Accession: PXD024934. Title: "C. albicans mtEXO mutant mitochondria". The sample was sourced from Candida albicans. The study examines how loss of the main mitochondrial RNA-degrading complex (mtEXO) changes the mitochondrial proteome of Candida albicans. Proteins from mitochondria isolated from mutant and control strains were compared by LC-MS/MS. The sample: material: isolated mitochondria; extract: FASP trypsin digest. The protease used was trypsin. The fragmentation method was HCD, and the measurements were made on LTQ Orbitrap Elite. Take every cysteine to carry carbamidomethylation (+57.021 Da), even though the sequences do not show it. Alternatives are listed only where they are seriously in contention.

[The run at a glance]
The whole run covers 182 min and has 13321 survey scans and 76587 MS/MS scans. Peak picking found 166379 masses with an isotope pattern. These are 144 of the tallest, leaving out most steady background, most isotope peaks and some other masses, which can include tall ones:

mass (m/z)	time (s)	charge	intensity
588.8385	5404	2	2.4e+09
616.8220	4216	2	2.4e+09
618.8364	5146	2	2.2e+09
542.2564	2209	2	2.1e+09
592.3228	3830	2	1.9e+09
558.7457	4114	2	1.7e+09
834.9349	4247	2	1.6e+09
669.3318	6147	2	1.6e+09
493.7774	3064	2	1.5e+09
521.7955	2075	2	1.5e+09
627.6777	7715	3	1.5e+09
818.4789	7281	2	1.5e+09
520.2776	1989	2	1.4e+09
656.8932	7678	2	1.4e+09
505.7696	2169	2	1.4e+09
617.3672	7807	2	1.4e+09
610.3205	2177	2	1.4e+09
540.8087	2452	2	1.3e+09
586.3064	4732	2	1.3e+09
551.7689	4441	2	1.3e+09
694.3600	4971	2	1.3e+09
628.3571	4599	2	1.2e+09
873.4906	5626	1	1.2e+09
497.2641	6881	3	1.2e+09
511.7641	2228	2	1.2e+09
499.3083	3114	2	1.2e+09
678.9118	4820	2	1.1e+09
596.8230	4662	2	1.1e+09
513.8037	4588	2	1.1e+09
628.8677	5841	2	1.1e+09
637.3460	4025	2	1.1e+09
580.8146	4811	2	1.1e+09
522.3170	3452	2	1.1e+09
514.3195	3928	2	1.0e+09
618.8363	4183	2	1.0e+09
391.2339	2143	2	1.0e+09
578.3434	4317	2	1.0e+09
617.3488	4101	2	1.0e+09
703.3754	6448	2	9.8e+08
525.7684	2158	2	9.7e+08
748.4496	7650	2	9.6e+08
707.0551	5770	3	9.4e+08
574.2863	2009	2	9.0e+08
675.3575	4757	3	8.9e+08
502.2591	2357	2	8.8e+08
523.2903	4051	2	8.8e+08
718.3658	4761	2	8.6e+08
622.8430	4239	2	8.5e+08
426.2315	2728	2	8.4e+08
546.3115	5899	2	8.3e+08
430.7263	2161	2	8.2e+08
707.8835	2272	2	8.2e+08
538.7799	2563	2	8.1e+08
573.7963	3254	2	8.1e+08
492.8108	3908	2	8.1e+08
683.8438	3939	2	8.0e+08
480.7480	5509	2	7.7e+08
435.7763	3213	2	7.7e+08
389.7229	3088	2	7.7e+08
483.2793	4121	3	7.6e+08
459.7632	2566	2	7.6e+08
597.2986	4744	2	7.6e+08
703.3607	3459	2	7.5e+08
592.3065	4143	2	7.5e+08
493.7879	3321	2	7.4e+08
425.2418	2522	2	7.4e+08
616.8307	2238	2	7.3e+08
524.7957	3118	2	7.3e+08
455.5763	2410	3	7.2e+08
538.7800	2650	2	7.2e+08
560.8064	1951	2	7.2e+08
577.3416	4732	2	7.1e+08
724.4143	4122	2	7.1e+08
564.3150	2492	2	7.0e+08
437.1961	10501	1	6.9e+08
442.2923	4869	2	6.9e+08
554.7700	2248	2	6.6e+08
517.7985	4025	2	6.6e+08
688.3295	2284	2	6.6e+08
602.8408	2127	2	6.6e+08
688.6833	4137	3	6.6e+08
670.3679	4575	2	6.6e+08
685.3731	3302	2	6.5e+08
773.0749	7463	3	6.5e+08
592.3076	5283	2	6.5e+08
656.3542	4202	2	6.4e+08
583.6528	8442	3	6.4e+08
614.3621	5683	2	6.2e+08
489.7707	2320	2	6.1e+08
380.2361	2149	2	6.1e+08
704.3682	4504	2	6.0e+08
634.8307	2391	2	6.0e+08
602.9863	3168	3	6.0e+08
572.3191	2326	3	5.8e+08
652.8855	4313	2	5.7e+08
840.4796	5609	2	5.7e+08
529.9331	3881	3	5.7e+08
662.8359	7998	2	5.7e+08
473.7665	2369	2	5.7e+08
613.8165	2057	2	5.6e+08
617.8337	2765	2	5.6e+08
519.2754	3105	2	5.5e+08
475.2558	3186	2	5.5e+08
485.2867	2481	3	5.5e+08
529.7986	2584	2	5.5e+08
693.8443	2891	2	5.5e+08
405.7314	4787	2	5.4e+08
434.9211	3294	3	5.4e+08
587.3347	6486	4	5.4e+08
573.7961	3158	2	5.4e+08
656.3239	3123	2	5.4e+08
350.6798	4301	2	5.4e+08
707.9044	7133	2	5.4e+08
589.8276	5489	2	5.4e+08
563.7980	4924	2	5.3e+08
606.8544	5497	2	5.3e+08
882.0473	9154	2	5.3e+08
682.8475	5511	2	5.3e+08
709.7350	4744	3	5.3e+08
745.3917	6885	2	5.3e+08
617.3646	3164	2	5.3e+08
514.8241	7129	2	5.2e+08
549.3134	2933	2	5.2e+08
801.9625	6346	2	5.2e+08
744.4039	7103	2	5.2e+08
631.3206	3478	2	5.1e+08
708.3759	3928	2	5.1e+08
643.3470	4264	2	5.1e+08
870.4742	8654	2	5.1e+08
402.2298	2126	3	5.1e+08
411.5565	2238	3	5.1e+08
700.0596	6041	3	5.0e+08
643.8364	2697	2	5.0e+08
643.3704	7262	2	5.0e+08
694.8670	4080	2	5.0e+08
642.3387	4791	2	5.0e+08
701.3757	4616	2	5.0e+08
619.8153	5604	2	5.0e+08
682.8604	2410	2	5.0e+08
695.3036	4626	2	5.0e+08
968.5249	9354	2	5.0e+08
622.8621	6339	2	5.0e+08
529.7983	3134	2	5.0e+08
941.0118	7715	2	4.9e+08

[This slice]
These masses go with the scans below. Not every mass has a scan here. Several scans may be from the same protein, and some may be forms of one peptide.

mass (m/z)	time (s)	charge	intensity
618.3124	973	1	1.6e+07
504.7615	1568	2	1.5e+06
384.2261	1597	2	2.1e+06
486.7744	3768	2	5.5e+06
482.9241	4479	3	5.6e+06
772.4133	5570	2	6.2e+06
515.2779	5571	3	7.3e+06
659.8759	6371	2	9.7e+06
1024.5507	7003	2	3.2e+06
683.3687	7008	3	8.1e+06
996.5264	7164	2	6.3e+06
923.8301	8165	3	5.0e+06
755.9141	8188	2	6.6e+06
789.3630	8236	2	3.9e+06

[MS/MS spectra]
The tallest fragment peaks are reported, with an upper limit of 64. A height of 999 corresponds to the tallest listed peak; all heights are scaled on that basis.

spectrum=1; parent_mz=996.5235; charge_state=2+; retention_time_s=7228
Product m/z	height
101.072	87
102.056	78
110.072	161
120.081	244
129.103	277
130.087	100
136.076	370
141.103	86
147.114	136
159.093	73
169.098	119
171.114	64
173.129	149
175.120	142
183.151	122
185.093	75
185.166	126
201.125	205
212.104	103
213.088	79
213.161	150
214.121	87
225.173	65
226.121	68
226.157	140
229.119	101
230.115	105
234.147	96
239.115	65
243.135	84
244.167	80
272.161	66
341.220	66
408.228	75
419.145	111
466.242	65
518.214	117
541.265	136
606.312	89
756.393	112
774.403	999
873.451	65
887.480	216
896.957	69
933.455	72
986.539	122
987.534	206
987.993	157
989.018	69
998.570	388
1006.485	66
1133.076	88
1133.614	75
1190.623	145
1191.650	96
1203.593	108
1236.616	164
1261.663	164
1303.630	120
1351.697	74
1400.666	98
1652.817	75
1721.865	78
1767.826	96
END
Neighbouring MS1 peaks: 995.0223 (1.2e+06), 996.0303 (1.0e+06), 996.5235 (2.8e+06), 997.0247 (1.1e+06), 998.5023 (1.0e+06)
Labelled peaks:
y1: 147.114
y2: 234.147
y6: 606.312
y8: 774.403
y9: 887.480
y10: 986.539
y11: 1133.614
y12: 1190.623
y13: 1261.663
b2: 213.161
y1-H2O: 129.103
y1-NH3: 130.087
y8-H2O: 756.393
a2: 185.166
internal PAGSLD: 541.265
Imm-E: 102.056
Imm-F: 120.081
First choice: VISSDEVAGFVIPAGSLDSK as its M+1 isotope - 0.99
From: ER membrane protein complex subunit 1 (CAALFM_C501410CA, A0A1D8PN56)

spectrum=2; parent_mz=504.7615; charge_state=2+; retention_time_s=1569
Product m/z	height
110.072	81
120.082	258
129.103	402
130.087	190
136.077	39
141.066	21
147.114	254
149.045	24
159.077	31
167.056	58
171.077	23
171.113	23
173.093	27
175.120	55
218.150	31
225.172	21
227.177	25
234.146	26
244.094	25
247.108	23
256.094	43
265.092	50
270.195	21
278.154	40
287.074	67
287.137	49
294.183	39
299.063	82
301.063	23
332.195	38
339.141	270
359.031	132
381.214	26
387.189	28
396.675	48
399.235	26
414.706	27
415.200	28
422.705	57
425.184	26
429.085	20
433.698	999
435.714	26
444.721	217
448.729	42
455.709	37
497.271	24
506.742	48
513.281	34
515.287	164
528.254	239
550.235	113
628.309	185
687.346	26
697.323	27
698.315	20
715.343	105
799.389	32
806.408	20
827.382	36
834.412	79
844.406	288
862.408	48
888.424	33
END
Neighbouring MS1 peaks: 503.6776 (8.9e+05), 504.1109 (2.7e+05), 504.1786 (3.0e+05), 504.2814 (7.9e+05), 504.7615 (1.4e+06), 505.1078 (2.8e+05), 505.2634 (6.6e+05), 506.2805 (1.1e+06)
Labelled peaks:
y1: 147.114
y2: 294.183
y3: 381.214
b2: 270.195
b3: 399.235
b4: 513.281
b5: 628.309
b6: 715.343
b7: 862.408
y1-H2O: 129.103
y1-NH3: 130.087
y7-H2O: 834.412
b6-H2O: 697.323
b6-NH3: 698.315
b7-H2O: 844.406
b7-H2O²⁺: 422.705
a6: 687.346
Imm-F: 120.082
First choice: RIENDSFK - 0.99
From: ER membrane protein complex subunit 1 (CAALFM_C501410CA, A0A1D8PN56)

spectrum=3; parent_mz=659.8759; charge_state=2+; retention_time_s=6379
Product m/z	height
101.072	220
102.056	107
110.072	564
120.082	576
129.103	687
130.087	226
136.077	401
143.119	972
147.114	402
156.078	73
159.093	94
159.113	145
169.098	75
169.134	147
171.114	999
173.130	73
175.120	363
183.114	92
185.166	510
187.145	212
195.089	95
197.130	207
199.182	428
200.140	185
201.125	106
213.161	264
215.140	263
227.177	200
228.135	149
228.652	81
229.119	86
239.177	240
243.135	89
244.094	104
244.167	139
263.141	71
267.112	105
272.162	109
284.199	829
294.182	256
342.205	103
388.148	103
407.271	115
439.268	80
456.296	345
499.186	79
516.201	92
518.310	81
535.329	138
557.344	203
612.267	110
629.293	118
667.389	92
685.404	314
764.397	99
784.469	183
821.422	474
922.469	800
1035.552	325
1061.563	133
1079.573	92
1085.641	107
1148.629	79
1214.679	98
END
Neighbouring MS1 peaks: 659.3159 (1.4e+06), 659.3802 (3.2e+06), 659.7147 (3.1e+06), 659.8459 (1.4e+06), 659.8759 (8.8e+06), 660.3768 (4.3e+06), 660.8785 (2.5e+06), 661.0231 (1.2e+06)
Labelled peaks:
y1: 147.114
y2: 294.182
y3: 407.271
y4: 535.329
y6: 764.397
y7: 821.422
y8: 922.469
y9: 1035.552
y10: 1148.629
b2: 171.114
b3: 284.199
y1-H2O: 129.103
y1-NH3: 130.087
a2: 143.119
internal LT-CO: 187.145
internal LT-H2O: 197.130
internal IL-CO: 199.182
internal LT: 215.140
internal IL: 227.177
internal DQ: 244.094
internal LTG: 272.162
internal TGND: 388.148
Imm-Q: 101.072
Imm-F: 120.082
First choice: GILLTGNDQIFK - 0.99
From: ER membrane protein complex subunit 1 (CAALFM_C501410CA, A0A1D8PN56)

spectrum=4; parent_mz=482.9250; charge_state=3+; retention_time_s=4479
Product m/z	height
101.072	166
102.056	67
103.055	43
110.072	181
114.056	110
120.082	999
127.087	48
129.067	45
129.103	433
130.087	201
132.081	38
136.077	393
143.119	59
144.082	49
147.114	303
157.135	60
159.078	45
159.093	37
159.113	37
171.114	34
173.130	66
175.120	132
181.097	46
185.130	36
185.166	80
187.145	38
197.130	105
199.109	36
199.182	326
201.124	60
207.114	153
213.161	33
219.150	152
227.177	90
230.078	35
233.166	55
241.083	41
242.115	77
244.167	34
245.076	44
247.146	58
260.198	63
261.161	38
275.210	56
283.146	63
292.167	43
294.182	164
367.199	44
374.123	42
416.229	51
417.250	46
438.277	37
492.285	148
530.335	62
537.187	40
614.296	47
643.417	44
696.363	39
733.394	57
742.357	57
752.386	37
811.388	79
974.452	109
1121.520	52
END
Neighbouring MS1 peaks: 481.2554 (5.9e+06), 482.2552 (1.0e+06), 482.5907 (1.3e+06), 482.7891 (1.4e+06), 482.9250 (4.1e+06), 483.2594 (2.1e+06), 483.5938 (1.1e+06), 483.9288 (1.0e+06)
Labelled peaks:
y1: 147.114
y2: 275.210
y3: 438.277
y5: 696.363
y6: 811.388
y7: 974.452
y8: 1121.520
b2: 227.177
y1-H2O: 129.103
y1-NH3: 130.087
b6-H2O: 733.394
a2: 199.182
internal IV-CO: 185.166
internal IV: 213.161
internal VF-CO: 219.150
internal DE: 245.076
internal VF: 247.146
internal YK: 292.167
internal DEE: 374.123
internal YDEE: 537.187
Imm-E: 102.056
Imm-F: 120.082
Imm-Y: 136.077
First choice: LIVFYDEEYKK - 0.99
From: ER membrane protein complex subunit 1 (CAALFM_C501410CA, A0A1D8PN56)

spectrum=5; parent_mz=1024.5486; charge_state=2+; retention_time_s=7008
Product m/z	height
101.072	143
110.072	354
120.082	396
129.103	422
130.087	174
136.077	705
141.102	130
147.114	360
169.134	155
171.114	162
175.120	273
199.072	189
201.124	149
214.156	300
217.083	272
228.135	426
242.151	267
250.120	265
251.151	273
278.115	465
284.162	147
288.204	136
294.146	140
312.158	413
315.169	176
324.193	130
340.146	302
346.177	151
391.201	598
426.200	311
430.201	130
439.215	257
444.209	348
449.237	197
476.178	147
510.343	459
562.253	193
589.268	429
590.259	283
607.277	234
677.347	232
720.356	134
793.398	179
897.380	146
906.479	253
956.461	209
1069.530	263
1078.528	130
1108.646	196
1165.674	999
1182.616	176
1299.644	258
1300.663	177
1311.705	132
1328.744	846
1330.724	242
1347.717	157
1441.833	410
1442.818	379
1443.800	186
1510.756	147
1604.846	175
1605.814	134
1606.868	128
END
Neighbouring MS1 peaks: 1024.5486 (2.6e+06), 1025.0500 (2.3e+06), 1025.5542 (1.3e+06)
Labelled peaks:
y1: 147.114
y4: 510.343
y10: 1108.646
y11: 1165.674
y12: 1328.744
y13: 1441.833
b2: 217.083
b4: 444.209
b5: 607.277
b6: 720.356
y1-H2O: 129.103
y1-NH3: 130.087
y12-NH3: 1311.705
b2-H2O: 199.072
b3-H2O: 312.158
b4-H2O: 426.200
b5-H2O: 589.268
b5-NH3: 590.259
internal SI: 201.124
internal IN: 228.135
internal NY-CO: 250.120
internal IH: 251.151
internal NY: 278.115
internal SIN: 315.169
internal INY: 391.201
Imm-H: 110.072
Imm-Y: 136.077
First choice: ESINYLYGGSLNNIHLLK - 0.90
From: ER membrane protein complex subunit 1 (CAALFM_C501410CA, A0A1D8PN56)

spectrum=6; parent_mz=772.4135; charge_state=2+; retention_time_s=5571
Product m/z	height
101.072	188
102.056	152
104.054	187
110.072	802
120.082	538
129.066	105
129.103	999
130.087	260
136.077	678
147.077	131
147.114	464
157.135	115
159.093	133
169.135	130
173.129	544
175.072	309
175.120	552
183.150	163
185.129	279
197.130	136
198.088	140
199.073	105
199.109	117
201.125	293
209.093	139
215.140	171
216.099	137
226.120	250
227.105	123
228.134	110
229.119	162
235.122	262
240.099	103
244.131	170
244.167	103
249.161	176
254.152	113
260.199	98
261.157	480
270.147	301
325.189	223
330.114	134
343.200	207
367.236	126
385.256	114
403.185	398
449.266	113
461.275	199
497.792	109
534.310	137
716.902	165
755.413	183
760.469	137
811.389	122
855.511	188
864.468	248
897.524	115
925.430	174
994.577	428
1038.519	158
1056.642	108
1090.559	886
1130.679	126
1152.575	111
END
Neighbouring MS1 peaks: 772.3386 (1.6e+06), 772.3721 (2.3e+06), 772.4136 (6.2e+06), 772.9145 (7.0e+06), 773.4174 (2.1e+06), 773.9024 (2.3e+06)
Labelled peaks:
y1: 147.114
y2: 261.157
y4: 461.275
y7: 760.469
y8: 897.524
y8²⁺: 449.266
y9: 994.577
y9²⁺: 497.792
b2: 175.072
b4: 403.185
y1-H2O: 129.103
y1-NH3: 130.087
y2-NH3: 244.131
b3-H2O: 270.147
b11-H2O: 1152.575
a2: 147.077
internal PHSLV: 534.310
Imm-H: 110.072
Imm-F: 120.082
First choice: SSLDFPHSLVSINK - 0.99
From: ER membrane protein complex subunit 1 (CAALFM_C501410CA, A0A1D8PN56)

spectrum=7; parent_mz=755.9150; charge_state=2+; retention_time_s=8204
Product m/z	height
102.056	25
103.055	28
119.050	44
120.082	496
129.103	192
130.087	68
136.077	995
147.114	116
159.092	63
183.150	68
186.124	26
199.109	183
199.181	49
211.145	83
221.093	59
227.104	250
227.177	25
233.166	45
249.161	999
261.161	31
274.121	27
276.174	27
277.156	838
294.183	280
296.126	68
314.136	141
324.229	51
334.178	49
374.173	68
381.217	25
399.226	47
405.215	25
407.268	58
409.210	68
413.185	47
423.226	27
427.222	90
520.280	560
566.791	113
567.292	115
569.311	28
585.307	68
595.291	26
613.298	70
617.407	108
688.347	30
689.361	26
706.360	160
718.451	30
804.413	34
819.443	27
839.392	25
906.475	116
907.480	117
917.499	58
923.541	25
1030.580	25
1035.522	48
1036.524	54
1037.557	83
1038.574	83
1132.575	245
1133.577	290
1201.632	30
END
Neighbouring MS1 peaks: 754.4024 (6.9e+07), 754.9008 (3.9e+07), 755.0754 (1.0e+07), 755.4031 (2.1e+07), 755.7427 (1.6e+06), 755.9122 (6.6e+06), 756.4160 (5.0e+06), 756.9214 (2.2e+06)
Labelled peaks:
y1: 147.114
y7: 804.413
y8: 917.499
y9: 1030.580
b2: 221.093
b3: 334.178
y1-H2O: 129.103
y1-NH3: 130.087
Imm-E: 102.056
Imm-F: 120.082
Imm-Y: 136.077
First choice: YGLFIIDSENVLK - 0.75
From: ER membrane protein complex subunit 1 (CAALFM_C501410CA, A0A1D8PN56), if the peptide is right

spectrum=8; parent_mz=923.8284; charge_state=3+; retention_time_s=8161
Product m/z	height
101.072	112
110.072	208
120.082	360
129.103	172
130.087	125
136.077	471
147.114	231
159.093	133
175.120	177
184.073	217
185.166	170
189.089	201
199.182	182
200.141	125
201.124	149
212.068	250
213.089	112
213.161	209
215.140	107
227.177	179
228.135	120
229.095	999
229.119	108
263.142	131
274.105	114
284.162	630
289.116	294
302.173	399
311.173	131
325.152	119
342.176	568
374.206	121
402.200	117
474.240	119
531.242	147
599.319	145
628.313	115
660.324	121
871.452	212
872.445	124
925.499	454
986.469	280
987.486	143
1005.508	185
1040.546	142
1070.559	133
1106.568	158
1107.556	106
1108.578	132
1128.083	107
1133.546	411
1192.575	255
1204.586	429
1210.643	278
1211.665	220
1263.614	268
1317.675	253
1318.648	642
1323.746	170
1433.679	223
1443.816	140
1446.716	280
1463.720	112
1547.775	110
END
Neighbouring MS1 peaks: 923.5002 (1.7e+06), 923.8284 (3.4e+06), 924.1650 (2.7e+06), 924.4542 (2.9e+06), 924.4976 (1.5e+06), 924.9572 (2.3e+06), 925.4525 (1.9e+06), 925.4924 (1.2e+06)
Labelled peaks:
y1: 147.114
y5: 599.319
y8: 925.499
y9: 1040.546
y11: 1210.643
y12: 1323.746
b2: 229.095
b3: 342.176
b11: 1204.586
y1-H2O: 129.103
y1-NH3: 130.087
y19-H2O²⁺: 1070.559
b2-NH3: 212.068
b3-NH3: 325.152
Imm-Q: 101.072
Imm-H: 110.072
Imm-Y: 136.077
First choice: NNILVGTNTYNQLLGIDVLNHDSIK as its M+1 isotope - 0.35; alternatively NNILVGTNTYN(deam)QLLGIDVLNHDSIK - 0.25; alternatively NNILVGTN(deam)TYNQLLGIDVLNHDSIK - 0.20; alternatively NNILVGTNTYNQ(deam)LLGIDVLNHDSIK - 0.05
Deamidation and a 13C precursor both add about 1 Da.
From: ER membrane protein complex subunit 1 (CAALFM_C501410CA, A0A1D8PN56)

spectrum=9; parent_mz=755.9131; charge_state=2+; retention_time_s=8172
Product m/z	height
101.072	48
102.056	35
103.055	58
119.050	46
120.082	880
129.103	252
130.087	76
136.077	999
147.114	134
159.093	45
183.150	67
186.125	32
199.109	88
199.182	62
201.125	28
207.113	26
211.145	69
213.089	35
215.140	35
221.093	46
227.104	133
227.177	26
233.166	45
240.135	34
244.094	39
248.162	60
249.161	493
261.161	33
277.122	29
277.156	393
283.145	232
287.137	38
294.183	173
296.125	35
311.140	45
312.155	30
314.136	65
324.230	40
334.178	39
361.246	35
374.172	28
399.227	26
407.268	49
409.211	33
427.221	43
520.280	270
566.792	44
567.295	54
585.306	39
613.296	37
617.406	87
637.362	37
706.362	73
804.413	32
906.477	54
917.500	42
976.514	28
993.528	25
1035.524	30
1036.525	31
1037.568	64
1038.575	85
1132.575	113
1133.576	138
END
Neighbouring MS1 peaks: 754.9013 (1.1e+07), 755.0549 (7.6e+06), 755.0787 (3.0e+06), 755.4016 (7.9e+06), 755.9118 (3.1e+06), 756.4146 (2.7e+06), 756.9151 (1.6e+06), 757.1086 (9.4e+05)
Labelled peaks:
y1: 147.114
y7: 804.413
y8: 917.500
b2: 221.093
b3: 334.178
y1-H2O: 129.103
y1-NH3: 130.087
y11-NH3²⁺: 637.362
Imm-E: 102.056
Imm-F: 120.082
Imm-Y: 136.077
First choice: YGLFIIDSENVLK - 0.45
From: ER membrane protein complex subunit 1 (CAALFM_C501410CA, A0A1D8PN56), if the peptide is right

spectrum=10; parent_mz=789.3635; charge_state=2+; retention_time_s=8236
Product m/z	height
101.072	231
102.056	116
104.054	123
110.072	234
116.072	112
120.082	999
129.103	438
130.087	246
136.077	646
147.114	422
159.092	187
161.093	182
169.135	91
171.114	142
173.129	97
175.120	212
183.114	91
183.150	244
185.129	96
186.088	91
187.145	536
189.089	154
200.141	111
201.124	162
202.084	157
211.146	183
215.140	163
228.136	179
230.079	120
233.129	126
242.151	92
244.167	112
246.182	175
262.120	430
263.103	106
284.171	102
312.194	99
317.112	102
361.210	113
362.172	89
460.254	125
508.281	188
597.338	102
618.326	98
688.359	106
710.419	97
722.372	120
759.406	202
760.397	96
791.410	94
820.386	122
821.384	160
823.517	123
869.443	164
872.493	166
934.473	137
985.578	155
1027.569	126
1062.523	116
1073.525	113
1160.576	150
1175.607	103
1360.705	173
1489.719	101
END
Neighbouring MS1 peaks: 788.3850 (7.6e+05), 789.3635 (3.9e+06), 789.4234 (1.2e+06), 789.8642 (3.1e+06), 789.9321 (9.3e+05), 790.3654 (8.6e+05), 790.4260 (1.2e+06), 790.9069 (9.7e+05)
Labelled peaks:
y1: 147.114
y2: 246.182
y3: 361.210
y4: 508.281
y6: 722.372
y7: 869.443
y9: 1073.525
y10: 1160.576
b2: 189.089
y1-H2O: 129.103
y1-NH3: 130.087
a2: 161.093
internal SND: 317.112
internal FDV: 362.172
Imm-F: 120.082
First choice: TSNDSGFFDVFDVK - 0.99
From: ER membrane protein complex subunit 1 (CAALFM_C501410CA, A0A1D8PN56)

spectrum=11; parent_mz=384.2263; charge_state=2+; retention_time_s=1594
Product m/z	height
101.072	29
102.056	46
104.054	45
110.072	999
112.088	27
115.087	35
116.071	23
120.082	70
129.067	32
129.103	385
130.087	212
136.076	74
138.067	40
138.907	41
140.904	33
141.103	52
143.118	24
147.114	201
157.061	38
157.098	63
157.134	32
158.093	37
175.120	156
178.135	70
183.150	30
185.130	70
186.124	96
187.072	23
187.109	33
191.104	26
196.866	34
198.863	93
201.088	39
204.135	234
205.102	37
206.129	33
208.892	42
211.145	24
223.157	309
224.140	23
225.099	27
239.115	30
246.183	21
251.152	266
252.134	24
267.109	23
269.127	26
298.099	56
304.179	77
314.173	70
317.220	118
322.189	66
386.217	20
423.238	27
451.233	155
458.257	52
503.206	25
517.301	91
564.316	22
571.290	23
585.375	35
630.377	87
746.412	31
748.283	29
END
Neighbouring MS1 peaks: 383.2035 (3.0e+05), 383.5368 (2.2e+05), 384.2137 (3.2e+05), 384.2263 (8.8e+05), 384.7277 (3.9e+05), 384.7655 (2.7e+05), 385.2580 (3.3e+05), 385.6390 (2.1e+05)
Labelled peaks:
y1: 147.114
y2: 204.135
y3: 317.220
y5: 517.301
b2: 251.152
b3: 322.189
b4: 451.233
b5: 564.316
y1-H2O: 129.103
y1-NH3: 130.087
y2-H2O: 186.124
y2-NH3: 187.109
b3-H2O: 304.179
a2: 223.157
a4: 423.238
internal LA-CO: 157.134
internal LA: 185.130
internal AE: 201.088
internal LAE: 314.173
Imm-E: 102.056
Imm-H: 110.072
First choice: HLAELGK - 0.99
From: ER membrane protein complex subunit 1 (CAALFM_C501410CA, A0A1D8PN56)

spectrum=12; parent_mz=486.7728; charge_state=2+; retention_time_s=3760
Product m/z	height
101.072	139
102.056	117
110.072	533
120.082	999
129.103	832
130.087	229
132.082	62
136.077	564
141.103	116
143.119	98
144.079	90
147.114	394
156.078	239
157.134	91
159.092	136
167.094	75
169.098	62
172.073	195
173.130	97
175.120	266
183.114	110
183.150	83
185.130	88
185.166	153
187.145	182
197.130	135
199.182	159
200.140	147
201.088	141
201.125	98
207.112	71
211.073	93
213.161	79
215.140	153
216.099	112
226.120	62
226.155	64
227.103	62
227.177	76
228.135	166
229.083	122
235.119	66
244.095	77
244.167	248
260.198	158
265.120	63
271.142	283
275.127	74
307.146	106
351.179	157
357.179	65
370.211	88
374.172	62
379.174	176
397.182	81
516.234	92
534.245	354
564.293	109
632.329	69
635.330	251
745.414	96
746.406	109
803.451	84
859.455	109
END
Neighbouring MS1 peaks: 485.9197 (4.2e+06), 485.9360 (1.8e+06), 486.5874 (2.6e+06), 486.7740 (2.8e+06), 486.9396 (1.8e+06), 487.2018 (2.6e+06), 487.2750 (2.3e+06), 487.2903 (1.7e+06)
Labelled peaks:
y1: 147.114
y5: 632.329
y6: 745.414
y7: 859.455
b2: 228.135
y1-H2O: 129.103
y1-NH3: 130.087
a2: 200.140
Imm-E: 102.056
First choice: ININELEK - 0.85
From: ER membrane protein complex subunit 1 (CAALFM_C501410CA, A0A1D8PN56)

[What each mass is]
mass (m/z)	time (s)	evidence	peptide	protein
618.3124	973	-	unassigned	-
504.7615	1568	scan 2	RIENDSFK	ER membrane protein complex subunit 1 (A0A1D8PN56)
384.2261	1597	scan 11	HLAELGK	ER membrane protein complex subunit 1 (A0A1D8PN56)
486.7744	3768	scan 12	ININELEK	ER membrane protein complex subunit 1 (A0A1D8PN56)
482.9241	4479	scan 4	LIVFYDEEYKK	ER membrane protein complex subunit 1 (A0A1D8PN56)
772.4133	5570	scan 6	SSLDFPHSLVSINK	ER membrane protein complex subunit 1 (A0A1D8PN56)
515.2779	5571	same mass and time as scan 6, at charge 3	SSLDFPHSLVSINK	ER membrane protein complex subunit 1 (A0A1D8PN56)
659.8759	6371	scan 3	GILLTGNDQIFK	ER membrane protein complex subunit 1 (A0A1D8PN56)
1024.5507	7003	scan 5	ESINYLYGGSLNNIHLLK	ER membrane protein complex subunit 1 (A0A1D8PN56)
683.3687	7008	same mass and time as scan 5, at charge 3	ESINYLYGGSLNNIHLLK	ER membrane protein complex subunit 1 (A0A1D8PN56)
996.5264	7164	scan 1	VISSDEVAGFVIPAGSLDSK as its M+1 isotope	ER membrane protein complex subunit 1 (A0A1D8PN56)
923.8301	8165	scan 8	NNILVGTNTYNQLLGIDVLNHDSIK as its M+1 isotope (uncertain)	ER membrane protein complex subunit 1 (A0A1D8PN56)
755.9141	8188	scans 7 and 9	YGLFIIDSENVLK (uncertain)	ER membrane protein complex subunit 1 (A0A1D8PN56), if the peptide is right
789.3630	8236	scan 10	TSNDSGFFDVFDVK	ER membrane protein complex subunit 1 (A0A1D8PN56)

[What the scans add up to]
- Scans 1, 2, 3, 4, 5, 6, 8, 10, 11 and 12: 10 peptides of ER membrane protein complex subunit 1 (CAALFM_C501410CA, A0A1D8PN56). These scans cover residues 29-71, 74-81, 198-209, 219-226, 312-325, 405-411, 433-443, 497-510 and 536-555 of its 861 residues. Scans 7 and 9 may belong here too.